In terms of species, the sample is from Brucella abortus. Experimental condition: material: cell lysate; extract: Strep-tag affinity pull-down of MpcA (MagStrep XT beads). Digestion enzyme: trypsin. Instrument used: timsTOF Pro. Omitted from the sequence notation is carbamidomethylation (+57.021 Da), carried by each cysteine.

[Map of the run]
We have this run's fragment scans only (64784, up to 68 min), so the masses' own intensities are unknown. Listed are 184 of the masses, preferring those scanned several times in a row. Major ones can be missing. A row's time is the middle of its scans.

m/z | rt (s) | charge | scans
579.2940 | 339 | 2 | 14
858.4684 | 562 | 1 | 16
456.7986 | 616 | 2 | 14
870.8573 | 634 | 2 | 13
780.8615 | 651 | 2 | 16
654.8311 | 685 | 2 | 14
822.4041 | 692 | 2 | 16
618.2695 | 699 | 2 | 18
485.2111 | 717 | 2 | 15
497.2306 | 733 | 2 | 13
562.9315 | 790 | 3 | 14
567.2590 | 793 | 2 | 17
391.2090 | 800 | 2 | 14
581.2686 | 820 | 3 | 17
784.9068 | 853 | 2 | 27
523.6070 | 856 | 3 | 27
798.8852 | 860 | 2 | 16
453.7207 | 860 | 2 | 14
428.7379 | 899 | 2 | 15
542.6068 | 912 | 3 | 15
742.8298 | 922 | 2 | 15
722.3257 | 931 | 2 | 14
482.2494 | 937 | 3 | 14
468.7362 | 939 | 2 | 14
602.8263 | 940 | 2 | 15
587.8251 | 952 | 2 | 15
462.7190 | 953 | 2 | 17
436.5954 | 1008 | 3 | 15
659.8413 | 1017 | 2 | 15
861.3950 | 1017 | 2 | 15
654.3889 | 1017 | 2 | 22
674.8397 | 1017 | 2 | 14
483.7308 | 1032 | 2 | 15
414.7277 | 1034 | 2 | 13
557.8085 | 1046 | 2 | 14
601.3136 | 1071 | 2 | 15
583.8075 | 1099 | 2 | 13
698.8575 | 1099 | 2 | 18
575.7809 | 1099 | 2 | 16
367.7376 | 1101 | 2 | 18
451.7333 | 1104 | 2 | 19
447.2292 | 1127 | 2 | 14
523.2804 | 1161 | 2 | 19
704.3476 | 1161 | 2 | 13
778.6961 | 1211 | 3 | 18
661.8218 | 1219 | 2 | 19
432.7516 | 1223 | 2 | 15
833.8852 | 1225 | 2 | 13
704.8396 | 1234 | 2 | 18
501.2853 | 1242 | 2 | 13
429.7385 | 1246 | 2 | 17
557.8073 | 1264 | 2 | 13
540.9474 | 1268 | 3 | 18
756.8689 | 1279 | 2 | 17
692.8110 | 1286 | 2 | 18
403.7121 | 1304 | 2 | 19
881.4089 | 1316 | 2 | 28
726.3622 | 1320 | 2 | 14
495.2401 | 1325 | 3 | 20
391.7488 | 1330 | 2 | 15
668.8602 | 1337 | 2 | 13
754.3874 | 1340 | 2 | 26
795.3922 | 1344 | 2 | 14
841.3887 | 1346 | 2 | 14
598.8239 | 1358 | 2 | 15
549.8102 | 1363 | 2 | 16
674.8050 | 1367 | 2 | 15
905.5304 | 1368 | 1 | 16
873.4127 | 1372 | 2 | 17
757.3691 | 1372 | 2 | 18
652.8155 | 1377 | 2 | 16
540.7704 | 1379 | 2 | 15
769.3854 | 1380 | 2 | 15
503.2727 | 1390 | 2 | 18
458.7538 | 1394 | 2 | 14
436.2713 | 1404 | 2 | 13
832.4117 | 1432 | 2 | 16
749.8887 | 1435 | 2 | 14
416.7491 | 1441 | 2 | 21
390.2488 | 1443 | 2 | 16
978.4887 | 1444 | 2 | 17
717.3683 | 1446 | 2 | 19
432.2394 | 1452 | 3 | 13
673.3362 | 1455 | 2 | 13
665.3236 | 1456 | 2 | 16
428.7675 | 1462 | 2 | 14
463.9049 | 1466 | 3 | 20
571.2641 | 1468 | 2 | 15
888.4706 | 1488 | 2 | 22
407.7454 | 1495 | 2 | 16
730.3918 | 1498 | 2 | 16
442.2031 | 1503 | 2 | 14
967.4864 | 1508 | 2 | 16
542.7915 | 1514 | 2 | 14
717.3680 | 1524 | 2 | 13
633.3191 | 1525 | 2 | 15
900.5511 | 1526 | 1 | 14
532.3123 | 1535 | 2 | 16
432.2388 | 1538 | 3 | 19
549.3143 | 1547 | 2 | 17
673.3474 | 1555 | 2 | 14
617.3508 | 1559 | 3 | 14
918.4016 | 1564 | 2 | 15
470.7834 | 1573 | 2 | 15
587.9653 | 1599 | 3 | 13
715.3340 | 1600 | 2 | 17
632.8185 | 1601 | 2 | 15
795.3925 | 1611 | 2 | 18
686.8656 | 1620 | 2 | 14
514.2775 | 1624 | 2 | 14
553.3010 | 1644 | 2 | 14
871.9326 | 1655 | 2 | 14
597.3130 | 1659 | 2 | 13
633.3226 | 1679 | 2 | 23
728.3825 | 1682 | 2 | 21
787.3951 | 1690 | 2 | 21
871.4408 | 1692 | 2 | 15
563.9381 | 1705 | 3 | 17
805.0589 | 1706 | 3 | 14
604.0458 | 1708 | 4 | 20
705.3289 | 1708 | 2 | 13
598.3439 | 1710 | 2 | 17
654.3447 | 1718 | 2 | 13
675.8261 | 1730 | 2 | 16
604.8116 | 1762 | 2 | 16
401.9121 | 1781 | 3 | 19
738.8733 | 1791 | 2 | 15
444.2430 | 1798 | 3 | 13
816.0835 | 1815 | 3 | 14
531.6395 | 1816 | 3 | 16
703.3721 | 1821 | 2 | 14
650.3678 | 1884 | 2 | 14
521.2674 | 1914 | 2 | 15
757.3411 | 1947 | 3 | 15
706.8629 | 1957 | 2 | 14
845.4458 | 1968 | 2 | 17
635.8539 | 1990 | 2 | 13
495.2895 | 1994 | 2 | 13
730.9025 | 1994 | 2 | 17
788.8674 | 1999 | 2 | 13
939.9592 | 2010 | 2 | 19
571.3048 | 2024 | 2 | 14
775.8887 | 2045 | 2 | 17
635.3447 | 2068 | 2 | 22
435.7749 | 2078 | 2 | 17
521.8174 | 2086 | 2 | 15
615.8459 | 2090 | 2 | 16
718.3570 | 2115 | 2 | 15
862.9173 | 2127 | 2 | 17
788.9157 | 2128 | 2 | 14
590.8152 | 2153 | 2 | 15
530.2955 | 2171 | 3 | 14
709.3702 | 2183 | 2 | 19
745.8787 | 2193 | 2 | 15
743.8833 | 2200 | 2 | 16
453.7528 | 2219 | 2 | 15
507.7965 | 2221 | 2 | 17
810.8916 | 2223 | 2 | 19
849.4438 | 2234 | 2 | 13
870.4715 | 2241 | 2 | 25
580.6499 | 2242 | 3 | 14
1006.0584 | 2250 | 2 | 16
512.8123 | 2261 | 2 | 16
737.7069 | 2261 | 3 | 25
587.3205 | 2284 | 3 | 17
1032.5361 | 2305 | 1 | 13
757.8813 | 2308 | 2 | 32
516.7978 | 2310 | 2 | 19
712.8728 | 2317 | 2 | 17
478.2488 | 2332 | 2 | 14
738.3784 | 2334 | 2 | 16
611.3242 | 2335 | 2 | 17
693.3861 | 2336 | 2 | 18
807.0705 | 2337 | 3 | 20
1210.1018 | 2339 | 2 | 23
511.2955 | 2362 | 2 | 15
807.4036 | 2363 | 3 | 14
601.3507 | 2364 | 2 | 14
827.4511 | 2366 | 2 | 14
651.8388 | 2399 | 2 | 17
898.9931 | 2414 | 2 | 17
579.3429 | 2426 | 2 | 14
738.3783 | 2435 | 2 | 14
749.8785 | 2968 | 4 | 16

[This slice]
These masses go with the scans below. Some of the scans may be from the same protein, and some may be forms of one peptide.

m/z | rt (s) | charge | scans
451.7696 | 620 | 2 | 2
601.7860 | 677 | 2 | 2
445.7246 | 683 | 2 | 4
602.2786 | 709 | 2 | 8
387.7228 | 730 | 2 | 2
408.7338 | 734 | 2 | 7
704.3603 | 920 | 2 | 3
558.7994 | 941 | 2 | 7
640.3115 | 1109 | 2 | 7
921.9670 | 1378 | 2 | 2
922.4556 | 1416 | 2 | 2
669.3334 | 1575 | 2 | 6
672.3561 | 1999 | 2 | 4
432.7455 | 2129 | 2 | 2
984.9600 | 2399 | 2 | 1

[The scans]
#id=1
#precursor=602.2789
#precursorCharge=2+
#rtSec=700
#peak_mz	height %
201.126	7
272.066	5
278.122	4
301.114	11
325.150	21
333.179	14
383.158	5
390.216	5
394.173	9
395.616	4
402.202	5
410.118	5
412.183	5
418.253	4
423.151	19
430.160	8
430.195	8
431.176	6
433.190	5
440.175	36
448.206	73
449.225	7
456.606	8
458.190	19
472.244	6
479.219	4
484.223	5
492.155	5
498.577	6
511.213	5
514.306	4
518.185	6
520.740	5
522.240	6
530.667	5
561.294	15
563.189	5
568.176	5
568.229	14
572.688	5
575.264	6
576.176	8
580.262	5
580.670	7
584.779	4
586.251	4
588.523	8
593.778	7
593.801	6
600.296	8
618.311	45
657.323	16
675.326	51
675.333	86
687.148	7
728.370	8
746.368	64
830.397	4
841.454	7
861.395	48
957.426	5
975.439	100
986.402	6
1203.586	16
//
Peptide matches:
- EVNDAGGIN(+0.98)GEK, 0.99
Fragment annotation: y10 = 975.439; y7 = 675.333; y4 = 448.206; y8 = 746.368; y9 = 861.395; y6 = 618.311; b4-18 = 440.175; b3-18 = 325.150; b4 = 458.190; y7-18 = 657.323; y5 = 561.294; y3 = 333.179; int NDA = 301.114; y4-18 = 430.195; y8-18 = 728.370; y6-18 = 600.296; a2 = 201.126; y4-17 = 431.176; b5-18 = 511.213; y10-18 = 957.426; y10-18(2+) = 479.219; b6 = 586.251

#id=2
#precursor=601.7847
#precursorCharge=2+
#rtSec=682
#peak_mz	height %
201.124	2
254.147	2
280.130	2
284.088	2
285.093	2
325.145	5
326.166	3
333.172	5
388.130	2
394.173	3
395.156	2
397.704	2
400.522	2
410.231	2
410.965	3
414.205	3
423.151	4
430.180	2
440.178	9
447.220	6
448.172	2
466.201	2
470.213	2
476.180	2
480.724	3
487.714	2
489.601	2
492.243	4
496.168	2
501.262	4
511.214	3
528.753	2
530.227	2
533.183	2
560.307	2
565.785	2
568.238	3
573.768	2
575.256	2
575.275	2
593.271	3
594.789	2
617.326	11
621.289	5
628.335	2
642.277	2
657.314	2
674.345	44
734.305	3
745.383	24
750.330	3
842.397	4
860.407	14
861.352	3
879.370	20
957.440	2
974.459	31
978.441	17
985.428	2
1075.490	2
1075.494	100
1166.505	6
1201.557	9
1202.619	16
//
Compared with scan 1, the neutral mass is about 0.99 Da lighter. Shared peaks include that scan's y3. Shifted by that mass: scan 1's y4 to 447.220, y5 to 560.307, y6 to 617.326, y7 to 674.345, y8 to 745.383.
Peptide matches:
- EVNDAGGINGEK, 0.99
Fragment annotation: y7 = 674.345; y10 = 974.459; y8 = 745.383; y9 = 860.407; y6 = 617.326; b4-18 = 440.178; y4 = 447.220; b3-18 = 325.145; y3 = 333.172; y9-18 = 842.397; b5-18 = 511.214; precursor-17(2+) = 593.271; b6-18 = 568.238; a2 = 201.124; y10-17 = 957.440; y5 = 560.307; y7-17 = 657.314; y11-17(2+) = 528.753
Likely also present: GAPVEEETSER (2+), giving y4 = 492.243; y6 = 750.330; y7 = 879.370; y8 = 978.441; y9 = 1075.490

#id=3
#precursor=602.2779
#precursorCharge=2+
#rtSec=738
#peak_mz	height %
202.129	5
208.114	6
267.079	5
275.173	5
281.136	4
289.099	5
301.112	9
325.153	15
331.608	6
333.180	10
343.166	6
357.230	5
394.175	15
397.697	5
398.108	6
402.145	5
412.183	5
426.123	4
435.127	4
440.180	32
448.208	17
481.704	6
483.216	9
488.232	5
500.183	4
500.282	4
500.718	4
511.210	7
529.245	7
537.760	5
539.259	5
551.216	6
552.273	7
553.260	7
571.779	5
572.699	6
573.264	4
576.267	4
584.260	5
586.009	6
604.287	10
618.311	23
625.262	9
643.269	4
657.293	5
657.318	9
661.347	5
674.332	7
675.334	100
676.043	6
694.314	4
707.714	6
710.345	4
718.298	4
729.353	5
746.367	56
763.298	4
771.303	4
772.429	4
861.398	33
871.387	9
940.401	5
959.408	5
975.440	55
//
Same precursor as scan 1. Shared peaks include scan 1's y3, y4, y6, y7, y8, y9 and y10.
Peptide matches:
- EVNDAGGIN(+0.98)GEK, 0.99
Fragment annotation: y7 = 675.334; y8 = 746.367; y10 = 975.440; y9 = 861.398; b4-18 = 440.180; y6 = 618.311; y4 = 448.208; b3-18 = 325.153; y3 = 333.180; b7-18 = 625.262; y7-18 = 657.318; b9 = 871.387; b5-18 = 511.210; y11-17(2+) = 529.245; b3 = 343.166; y10(2+) = 488.232; y11(2+) = 537.760; y8-17 = 729.353; b7 = 643.269

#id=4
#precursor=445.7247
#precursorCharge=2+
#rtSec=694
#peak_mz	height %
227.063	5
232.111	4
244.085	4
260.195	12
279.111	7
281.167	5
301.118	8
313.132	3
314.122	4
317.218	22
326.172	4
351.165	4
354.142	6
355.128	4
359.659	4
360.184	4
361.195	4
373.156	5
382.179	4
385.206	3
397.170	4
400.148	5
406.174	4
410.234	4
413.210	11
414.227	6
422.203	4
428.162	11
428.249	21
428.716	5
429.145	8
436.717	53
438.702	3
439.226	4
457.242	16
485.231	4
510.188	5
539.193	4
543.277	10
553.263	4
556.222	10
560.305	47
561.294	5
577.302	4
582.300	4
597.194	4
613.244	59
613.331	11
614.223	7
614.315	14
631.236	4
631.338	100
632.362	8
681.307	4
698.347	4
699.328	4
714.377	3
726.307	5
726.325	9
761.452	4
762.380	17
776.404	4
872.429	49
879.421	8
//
Peptide matches:
- QMADQGLK, 0.99
Fragment annotation: y6 = 631.338; b6-18 = 613.244; precursor-18(2+) = 436.717; y5 = 560.305; y3 = 317.218; y4-17 = 428.249; y7 = 762.380; y6-17 = 614.315; y2 = 260.195; b4-18 = 428.162; y6-18 = 613.331; b5-18 = 556.222; y5-17 = 543.277; b7-18 = 726.325; b4-17 = 429.145; b6-17 = 614.223; a2 = 232.111; b3-18 = 313.132

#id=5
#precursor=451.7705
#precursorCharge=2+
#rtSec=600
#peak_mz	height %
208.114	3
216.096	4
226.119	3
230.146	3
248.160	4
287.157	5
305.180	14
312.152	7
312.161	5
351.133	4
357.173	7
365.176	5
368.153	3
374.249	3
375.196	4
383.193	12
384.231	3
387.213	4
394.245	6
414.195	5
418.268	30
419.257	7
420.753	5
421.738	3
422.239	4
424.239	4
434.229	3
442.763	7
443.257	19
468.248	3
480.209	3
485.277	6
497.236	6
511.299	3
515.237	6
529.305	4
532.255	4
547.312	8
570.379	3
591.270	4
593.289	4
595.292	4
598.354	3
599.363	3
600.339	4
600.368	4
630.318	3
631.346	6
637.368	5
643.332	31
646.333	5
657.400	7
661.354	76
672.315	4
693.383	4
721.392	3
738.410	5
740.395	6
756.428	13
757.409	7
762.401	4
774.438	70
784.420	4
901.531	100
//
Peptide matches:
- KLNELGTK, 0.99
Fragment annotation: y6 = 661.354; y7 = 774.438; y6-18 = 643.332; y4 = 418.268; precursor-17(2+) = 443.257; y3 = 305.180; b7 = 756.428; y5 = 547.312; precursor-18(2+) = 442.763; y7-17 = 757.409; b4 = 485.277; b6-18 = 637.368; b7-18 = 738.410; y2 = 248.160; y5-18 = 529.305; b4-17 = 468.248; b5 = 598.354; y2-18 = 230.146

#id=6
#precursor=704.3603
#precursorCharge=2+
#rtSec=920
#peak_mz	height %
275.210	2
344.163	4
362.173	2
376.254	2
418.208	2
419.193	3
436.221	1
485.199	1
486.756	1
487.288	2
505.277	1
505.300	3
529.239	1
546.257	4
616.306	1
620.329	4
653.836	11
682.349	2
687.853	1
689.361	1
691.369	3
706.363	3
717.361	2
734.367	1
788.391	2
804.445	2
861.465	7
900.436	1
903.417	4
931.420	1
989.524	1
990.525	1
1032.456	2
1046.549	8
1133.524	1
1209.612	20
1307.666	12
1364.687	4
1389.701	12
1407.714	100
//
Peptide matches:
- TPYGQGLADETKK, 0.99
Fragment annotation: precursor = 1407.714; y11 = 1209.612; y12(2+) = 653.836; y10 = 1046.549; y8 = 861.465; y5 = 620.329; b9 = 903.417; b3-18 = 344.163; y4 = 505.300; y6 = 691.369; b4 = 419.193; b7 = 717.361; y7 = 804.445; b10 = 1032.456; y3 = 376.254; y4-18 = 487.288; b3 = 362.173; b8 = 788.391; y2 = 275.210; y9-17(2+) = 486.756; y9 iso1 = 990.525; y9 = 989.524; a7 = 689.361; b11 = 1133.524; b5-18 = 529.239; int PYGQGL = 616.306

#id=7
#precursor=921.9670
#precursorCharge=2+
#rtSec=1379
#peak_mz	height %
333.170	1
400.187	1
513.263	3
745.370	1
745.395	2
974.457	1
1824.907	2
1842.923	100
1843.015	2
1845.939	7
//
Peptide matches:
- GAEAAIKEVNDAGGINGEK, 0.60
Fragment annotation: precursor = 1842.923; b6 = 513.263; y8 = 745.395; y10 = 974.457; b5 = 400.187

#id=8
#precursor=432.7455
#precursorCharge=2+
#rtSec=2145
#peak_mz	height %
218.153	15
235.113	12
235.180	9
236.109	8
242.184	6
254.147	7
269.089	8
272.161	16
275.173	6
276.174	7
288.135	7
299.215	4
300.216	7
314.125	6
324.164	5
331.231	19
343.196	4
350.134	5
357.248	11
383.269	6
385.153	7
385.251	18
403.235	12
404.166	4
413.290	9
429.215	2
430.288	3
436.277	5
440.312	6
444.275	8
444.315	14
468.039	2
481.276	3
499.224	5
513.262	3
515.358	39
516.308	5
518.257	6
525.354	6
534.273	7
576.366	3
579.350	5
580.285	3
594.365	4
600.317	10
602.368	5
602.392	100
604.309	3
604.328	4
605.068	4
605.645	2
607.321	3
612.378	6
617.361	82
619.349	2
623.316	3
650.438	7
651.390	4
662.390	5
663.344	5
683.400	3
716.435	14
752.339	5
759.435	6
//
Peptide matches:
- DFSALIAK, 0.99
Fragment annotation: y6 = 602.392; y5 = 515.358; y3 = 331.231; int SAL = 272.161; y2 = 218.153; y4 = 444.315; b3 = 350.134

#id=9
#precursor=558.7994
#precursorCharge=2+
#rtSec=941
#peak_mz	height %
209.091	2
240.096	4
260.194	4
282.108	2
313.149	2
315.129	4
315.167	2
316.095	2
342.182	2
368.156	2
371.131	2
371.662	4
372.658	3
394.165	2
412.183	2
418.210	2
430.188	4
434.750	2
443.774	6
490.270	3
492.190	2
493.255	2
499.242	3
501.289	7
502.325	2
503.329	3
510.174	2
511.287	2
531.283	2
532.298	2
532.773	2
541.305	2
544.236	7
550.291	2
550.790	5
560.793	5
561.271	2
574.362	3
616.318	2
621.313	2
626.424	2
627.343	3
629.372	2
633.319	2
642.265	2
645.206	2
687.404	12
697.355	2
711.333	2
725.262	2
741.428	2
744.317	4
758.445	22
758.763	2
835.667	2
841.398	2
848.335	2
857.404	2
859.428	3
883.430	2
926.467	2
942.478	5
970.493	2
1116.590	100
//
Peptide matches:
- DDKANAELIK, 0.99
Fragment annotation: precursor = 1116.590; y7 = 758.445; y6 = 687.404; b5 = 544.236; y9(2+) = 501.289; y8(2+) = 443.774; y2 = 260.194; b7 = 744.317; int NAE = 315.129; b4 = 430.188; b7(2+) = 372.658; precursor-17(2+) = 550.291; b4-18 = 412.183; b8 = 857.404; b9 = 970.493; y7-17 = 741.428; int DKA = 315.167; y4 = 502.325

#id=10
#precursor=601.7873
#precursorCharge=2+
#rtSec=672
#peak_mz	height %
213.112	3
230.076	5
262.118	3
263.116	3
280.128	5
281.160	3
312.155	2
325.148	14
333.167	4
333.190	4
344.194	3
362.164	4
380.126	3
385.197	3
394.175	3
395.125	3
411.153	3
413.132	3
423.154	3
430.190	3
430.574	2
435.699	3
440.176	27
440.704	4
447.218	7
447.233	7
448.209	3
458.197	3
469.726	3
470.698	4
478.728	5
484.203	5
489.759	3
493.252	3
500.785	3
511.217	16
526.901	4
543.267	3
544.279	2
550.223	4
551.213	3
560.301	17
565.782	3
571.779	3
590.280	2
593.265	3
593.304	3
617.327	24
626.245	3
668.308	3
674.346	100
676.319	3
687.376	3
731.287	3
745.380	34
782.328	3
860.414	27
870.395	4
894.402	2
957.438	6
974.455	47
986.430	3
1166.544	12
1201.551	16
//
The same precursor as scan 2 and at about the same time. Recurring here: scan 2's y4, y5, y6, y7, y8, y9 and y10.
Peptide matches:
- EVNDAGGINGEK, 0.99
Fragment annotation: y7 = 674.346; y10 = 974.455; y8 = 745.380; b4-18 = 440.176; y9 = 860.414; y6 = 617.327; y5 = 560.301; b5-18 = 511.217; b3-18 = 325.148; y4 = 447.218; y10-17 = 957.438; y10-18(2+) = 478.728; int ND = 230.076; b9 = 870.395; precursor-17(2+) = 593.265; b7-17 = 626.245; y5-17 = 543.267; y4-17 = 430.190

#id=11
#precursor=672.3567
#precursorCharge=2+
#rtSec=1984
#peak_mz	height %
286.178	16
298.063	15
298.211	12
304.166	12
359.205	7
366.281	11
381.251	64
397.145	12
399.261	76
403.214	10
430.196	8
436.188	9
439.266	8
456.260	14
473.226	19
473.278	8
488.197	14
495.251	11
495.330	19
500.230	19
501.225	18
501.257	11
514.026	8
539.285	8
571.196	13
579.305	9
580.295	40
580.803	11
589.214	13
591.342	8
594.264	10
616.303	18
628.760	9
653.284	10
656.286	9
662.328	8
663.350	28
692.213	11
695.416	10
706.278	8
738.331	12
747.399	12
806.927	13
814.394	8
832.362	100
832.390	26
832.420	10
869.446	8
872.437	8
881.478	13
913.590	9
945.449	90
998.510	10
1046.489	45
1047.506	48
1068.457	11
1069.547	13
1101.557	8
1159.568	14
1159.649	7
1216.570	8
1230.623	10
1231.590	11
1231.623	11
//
Peptide matches:
- IAITIGDDVSDPK, 0.90
Fragment annotation: y8 = 832.362; y9 = 945.449; b4 = 399.261; b4-18 = 381.251; y10 = 1046.489; y11(2+) = 580.295; precursor-18(2+) = 663.350; y9(2+) = 473.226; y11 = 1159.568; b3 = 298.211; y12 iso1 = 1231.623; y12 = 1230.623

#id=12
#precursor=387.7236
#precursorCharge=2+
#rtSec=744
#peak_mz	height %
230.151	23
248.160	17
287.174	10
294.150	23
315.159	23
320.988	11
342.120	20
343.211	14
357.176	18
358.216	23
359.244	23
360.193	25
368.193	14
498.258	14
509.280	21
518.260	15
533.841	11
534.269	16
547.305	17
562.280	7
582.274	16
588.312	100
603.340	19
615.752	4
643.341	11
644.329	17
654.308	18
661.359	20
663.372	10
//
Relative to scan 5, this peptide measures about 128.09 Da lighter. Shared peaks include that scan's y2, y5 and y6. Moved by the same mass: that scan's b4 to 357.176 (b3 here).
Peptide matches:
- LNELGTK, 0.98
Fragment annotation: y2-18 = 230.151; b5-18 = 509.280; y6 = 661.359; b3 = 357.176; y5 = 547.305; y6-17 = 644.329; y2 = 248.160; y6-18 = 643.341; y3-18 = 287.174

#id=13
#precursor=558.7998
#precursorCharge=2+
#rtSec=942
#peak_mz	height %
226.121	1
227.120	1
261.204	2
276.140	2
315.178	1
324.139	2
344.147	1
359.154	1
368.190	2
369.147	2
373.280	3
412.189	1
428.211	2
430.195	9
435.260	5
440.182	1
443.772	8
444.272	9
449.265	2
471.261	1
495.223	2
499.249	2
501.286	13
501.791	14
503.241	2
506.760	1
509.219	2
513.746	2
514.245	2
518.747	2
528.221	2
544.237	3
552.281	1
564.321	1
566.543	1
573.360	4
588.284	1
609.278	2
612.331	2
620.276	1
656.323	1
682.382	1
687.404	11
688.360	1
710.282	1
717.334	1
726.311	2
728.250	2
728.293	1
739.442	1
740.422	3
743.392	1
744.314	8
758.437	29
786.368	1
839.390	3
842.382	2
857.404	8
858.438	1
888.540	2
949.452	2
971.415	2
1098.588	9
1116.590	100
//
Same precursor as scan 9 and at about the same time. The peaks in common include scan 9's b4, b5, b7, b8, y6, y7, y8(2+) and y9(2+).
Peptide matches:
- DDKANAELIK, 0.99
Fragment annotation: precursor = 1116.590; y7 = 758.437; y9(2+) iso1 = 501.791; y9(2+) = 501.286; y6 = 687.404; y8(2+) iso1 = 444.272; b4 = 430.195; b7 = 744.314; b8 = 857.404; y8(2+) = 443.772; y8-17(2+) = 435.260; y5 = 573.360; b5 = 544.237; y3 = 373.280; b8-18 = 839.390; y7-18 = 740.422; int NAEL = 428.211; b7-18 = 726.311; b3 = 359.154; b4-18 = 412.189

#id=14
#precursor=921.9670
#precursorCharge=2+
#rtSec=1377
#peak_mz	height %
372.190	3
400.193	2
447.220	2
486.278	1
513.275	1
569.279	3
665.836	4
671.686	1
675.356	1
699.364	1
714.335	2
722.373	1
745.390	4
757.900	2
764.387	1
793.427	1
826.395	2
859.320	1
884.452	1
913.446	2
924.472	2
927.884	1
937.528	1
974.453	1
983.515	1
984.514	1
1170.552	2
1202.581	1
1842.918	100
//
Relative to scan 10, this peptide measures about 640.36 Da heavier. Shared peaks include that scan's y4, y8 and y10.
Peptide matches:
- GAEAAIKEVNDAGGINGEK, 0.99
Fragment annotation: precursor = 1842.918; y8 = 745.390; y13(2+) = 665.836; a5 = 372.190; y15(2+) = 757.900; b5 = 400.193; y4 = 447.220; precursor-17(2+) = 913.446; y10 = 974.453; b6 = 513.275; b10 iso1 = 984.514; b10 = 983.515; y16(2+) = 793.427; y12 = 1202.581; y18-18(2+) = 884.452; y14(2+) = 722.373

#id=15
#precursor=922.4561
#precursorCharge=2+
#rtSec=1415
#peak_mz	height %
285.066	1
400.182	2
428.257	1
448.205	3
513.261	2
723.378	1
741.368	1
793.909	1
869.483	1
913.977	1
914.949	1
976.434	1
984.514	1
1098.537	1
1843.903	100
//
Relative to scan 14, this peptide measures about 0.98 Da heavier. Shared peaks include that scan's b5. Shifted by that mass, divided by the ion's charge: that scan's y4 to 448.205, y16(2+) to 793.909.
Peptide matches:
- GAEAAIKEVNDAGGIN(+0.98)GEK, 0.85
Fragment annotation: precursor = 1843.903; y4 = 448.205; b5 = 400.182; b6 = 513.261; b11 = 1098.537; b9 = 869.483; y16(2+) = 793.909

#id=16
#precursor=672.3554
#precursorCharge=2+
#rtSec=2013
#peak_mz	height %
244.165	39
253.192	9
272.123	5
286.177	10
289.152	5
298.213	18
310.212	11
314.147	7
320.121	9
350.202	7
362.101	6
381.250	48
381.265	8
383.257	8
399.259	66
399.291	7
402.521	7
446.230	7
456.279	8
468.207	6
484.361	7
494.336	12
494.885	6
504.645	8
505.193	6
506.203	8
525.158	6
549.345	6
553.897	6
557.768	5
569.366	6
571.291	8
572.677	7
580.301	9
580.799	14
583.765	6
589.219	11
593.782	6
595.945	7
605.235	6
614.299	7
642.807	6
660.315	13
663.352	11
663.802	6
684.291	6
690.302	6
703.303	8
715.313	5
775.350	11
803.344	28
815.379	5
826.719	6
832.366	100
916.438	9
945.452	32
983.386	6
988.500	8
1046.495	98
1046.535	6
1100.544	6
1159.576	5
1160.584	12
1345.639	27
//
Same precursor as scan 11 and at about the same time. The peaks in common include that scan's b3, b4, y8, y9, y10, y11 and y11(2+).
Peptide matches:
- IAITIGDDVSDPK, 0.99
Fragment annotation: y8 = 832.366; y10 = 1046.495; b4 = 399.259; b4-18 = 381.250; y2 = 244.165; y9 = 945.452; b3 = 298.213; y6 = 660.315; b5-18 = 494.336; y7 = 775.350; precursor-18(2+) = 663.352; int AIT = 286.177; y11(2+) = 580.301; y11-18(2+) = 571.291; y4 = 446.230; b6 = 569.366; b11 = 1100.544; y11 = 1159.576

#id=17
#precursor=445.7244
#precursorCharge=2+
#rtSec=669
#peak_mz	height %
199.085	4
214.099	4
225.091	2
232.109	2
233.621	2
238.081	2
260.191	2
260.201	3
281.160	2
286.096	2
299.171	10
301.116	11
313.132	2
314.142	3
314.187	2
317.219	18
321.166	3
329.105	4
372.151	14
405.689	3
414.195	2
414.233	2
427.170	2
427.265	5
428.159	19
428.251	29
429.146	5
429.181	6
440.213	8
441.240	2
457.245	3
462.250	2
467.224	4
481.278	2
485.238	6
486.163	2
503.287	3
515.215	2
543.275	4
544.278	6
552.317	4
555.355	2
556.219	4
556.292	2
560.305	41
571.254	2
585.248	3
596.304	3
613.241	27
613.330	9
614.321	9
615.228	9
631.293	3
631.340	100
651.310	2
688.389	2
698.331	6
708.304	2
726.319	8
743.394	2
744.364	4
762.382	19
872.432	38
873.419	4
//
The same precursor as scan 4 and at about the same time. The peaks in common include that scan's y2, y3, y5, y6 and y7.
Peptide matches:
- QMADQGLK, 0.99
Fragment annotation: y6 = 631.340; y5 = 560.305; y4-17 = 428.251; b6-18 = 613.241; b4-18 = 428.159; y7 = 762.382; y3 = 317.219; int ADQG = 372.151; int DQG = 301.116; int QGL = 299.171; y6-17 = 614.321; y6-18 = 613.330; b7-18 = 726.319; y4-18 = 427.265; b4-17 = 429.146; y5-17 = 543.275; b5-18 = 556.219; y7-18 = 744.364; y2 = 260.201; a2 = 232.109; b3-18 = 313.132

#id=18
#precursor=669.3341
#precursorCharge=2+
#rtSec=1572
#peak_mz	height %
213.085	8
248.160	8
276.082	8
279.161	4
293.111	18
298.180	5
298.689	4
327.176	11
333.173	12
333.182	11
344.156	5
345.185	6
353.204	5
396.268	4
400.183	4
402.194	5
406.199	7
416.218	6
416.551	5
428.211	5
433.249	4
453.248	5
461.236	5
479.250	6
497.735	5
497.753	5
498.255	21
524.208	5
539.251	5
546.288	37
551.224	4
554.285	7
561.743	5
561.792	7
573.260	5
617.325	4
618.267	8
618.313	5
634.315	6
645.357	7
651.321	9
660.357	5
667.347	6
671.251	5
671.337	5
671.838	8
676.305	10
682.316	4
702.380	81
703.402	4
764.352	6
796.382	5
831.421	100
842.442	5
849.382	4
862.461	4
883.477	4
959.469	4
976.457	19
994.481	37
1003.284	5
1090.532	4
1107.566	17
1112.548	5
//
Peptide matches:
- ETLYEGVNVGEK, 0.99
Fragment annotation: y8 = 831.421; y7 = 702.380; y5 = 546.288; y9 = 994.481; y9-18 = 976.457; int YE = 293.111; y10 = 1107.566; y3 = 333.173; b5-18 = 618.267; b2-18 = 213.085; y6 = 645.357; y10(2+) = 554.285; int LYE = 406.199; y8(2+) = 416.218; y9(2+) = 497.753; int EGVN = 400.183; y10-17 = 1090.532

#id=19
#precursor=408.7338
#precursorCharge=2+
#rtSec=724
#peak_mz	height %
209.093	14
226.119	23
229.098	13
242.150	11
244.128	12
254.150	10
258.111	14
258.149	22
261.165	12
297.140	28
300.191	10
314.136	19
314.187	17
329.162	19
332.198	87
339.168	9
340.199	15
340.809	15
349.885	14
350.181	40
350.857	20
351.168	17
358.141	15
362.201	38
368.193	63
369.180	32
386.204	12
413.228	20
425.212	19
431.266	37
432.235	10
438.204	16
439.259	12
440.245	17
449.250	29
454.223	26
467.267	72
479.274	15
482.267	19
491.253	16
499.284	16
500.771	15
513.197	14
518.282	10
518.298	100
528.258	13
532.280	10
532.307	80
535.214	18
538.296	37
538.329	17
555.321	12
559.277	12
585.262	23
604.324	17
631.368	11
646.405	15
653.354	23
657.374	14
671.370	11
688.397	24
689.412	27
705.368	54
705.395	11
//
Peptide matches:
- QGISVANK, 0.99
Fragment annotation: y5 = 518.298; y3 = 332.198; b5-18 = 467.267; b4-18 = 368.193; y4 = 431.266; b6-18 = 538.296; b4-17 = 369.180; y7 = 688.397; y3-18 = 314.187; y2-17 = 244.128; b4 = 386.204; y6 = 631.368; y7-17 = 671.370; int ISV = 300.191

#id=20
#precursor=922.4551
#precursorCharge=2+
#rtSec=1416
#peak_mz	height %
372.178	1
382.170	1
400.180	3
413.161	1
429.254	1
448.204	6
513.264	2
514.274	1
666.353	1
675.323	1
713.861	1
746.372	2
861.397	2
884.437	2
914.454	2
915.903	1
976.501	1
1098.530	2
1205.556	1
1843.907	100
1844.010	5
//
Same precursor as scan 15 and at about the same time. The peaks in common include that scan's b5, b6, b11 and y4.
Peptide matches:
- GAEAAIKEVNDAGGIN(+0.98)GEK, 0.80
Fragment annotation: y4 = 448.204; b5 = 400.180; b6 = 513.264; y8 = 746.372; b11 = 1098.530; y9 = 861.397; b5-18 = 382.170; y7 = 675.323; y14-18(2+) = 713.861

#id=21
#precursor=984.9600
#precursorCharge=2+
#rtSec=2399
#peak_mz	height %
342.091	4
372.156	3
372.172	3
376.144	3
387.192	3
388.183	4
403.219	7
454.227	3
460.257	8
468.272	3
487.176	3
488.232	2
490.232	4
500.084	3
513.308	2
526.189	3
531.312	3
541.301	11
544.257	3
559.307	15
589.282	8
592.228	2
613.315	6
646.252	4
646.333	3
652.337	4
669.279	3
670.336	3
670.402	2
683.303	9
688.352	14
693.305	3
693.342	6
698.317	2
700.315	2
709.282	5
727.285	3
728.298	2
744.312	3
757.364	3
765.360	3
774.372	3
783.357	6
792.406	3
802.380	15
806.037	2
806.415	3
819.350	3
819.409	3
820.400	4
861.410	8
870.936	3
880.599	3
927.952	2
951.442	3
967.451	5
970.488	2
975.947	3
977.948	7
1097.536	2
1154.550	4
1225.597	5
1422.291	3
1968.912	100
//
Peptide matches:
- DDQQGTVAGQYIFDHFK, 0.90
Fragment annotation: y15-17(2+) = 861.410; y10 = 1225.597; b3-17 = 342.091; y9 = 1154.550; b5-18 = 526.189; y6 = 806.415; b4 = 487.176; b7-17 = 727.285; precursor-18(2+) = 975.947; b7 = 744.312; y8 = 1097.536

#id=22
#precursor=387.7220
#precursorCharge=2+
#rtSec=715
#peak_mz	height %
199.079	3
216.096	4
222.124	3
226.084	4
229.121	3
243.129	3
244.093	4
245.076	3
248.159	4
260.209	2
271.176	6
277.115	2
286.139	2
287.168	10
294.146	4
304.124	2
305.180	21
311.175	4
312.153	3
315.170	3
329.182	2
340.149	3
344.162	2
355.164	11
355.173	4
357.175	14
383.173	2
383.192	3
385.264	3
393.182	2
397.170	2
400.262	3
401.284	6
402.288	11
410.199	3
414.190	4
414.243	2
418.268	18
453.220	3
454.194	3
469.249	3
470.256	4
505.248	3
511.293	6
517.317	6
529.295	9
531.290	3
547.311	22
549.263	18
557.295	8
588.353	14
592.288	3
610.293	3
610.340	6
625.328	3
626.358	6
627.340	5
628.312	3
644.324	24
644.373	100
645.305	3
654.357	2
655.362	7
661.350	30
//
Same precursor as scan 12 and at about the same time. Recurring here: that scan's b3, y2, y5 and y6.
Peptide matches:
- LNELGTK, 0.99
Fragment annotation: y6 = 661.350; y6-17 = 644.324; y5 = 547.311; y3 = 305.180; y4 = 418.268; b3 = 357.175; y3-18 = 287.168; y5-18 = 529.295; y2 = 248.159; b4 = 470.256; y4-18 = 400.262; b3-17 = 340.149; a3 = 329.182

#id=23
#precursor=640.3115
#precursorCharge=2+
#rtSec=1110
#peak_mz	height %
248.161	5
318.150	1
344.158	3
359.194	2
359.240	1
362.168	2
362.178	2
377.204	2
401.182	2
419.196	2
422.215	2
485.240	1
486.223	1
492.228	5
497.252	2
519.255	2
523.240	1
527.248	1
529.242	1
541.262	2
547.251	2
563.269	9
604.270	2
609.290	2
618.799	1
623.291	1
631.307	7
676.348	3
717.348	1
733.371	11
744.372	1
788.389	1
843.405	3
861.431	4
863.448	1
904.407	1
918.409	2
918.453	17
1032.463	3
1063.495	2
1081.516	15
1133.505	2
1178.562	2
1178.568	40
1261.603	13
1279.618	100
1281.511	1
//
Against scan 6, this peptide measures about 128.10 Da lighter. Shared peaks include scan 6's b3, b4, b7, b8, b10 and b11. Shifted by that mass: that scan's y3 to 248.161 (y2 here), y4 to 377.204 (y3 here), y5 to 492.228 (y4 here), y6 to 563.269 (y5 here), y7 to 676.348 (y6 here).
Peptide matches:
- TPYGQGLADETK, 0.99
Fragment annotation: precursor = 1279.618; y11 = 1178.568; y9 = 918.453; y10 = 1081.516; y7 = 733.371; y5 = 563.269; precursor-18(2+) = 631.307; y2 = 248.161; y4 = 492.228; y8 = 861.431; y6 = 676.348; b3-18 = 344.158; y8-18 = 843.405; b10 = 1032.463; b4 = 419.196; y3 = 377.204; y10-18 = 1063.495; b11 = 1133.505; b5 = 547.251; b4-18 = 401.182; y3-18 = 359.194; b3 = 362.168; y10(2+) = 541.262; y8-18(2+) = 422.215; b6 = 604.270; a5 = 519.255; b8 = 788.389; b7 = 717.348; b5-18 = 529.242

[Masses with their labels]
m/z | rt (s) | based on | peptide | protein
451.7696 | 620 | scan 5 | KLNELGTK | BruAb1_1767 (or a close relative)
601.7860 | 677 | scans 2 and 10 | EVNDAGGINGEK | BruAb1_1767
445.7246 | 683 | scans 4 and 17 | QMADQGLK | BruAb1_1767 (or a close relative)
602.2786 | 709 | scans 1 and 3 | EVNDAGGIN(+0.98)GEK | BruAb1_1767
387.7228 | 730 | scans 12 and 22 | LNELGTK | BruAb1_1767 (or a close relative)
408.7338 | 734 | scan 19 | QGISVANK | BruAb1_1767 (or a close relative)
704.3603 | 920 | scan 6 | TPYGQGLADETKK | BruAb1_1767 (or a close relative)
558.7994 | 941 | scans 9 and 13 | DDKANAELIK | BruAb1_1767
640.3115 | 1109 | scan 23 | TPYGQGLADETK | BruAb1_1767 (or a close relative)
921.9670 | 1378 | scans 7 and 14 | GAEAAIKEVNDAGGINGEK | BruAb1_1767
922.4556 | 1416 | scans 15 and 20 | GAEAAIKEVNDAGGIN(+0.98)GEK | BruAb1_1767
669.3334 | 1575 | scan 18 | ETLYEGVNVGEK | BruAb1_1767 (or a close relative)
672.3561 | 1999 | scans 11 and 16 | IAITIGDDVSDPK | BruAb1_1767
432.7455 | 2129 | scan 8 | DFSALIAK | BruAb1_1767 (or a close relative)
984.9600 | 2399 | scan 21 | DDQQGTVAGQYIFDHFK | BruAb1_1767

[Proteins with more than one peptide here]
- Scans 1, 2, 3, 4, 5, 6, 8, 9, 10, 11, 12, 13, 14, 15, 16, 17, 18, 19, 21, 22 and 23: 13 peptides of Leu/Ile/Val-binding protein homolog 1 (BruAb1_1767, Q57B99). These scans cover residues 47-86, 143-159, 170-210, 234-241 and 276-285 of its 371 residues. 8 of the peptides could also come from a close relative. Scans 7 and 20 may belong here too.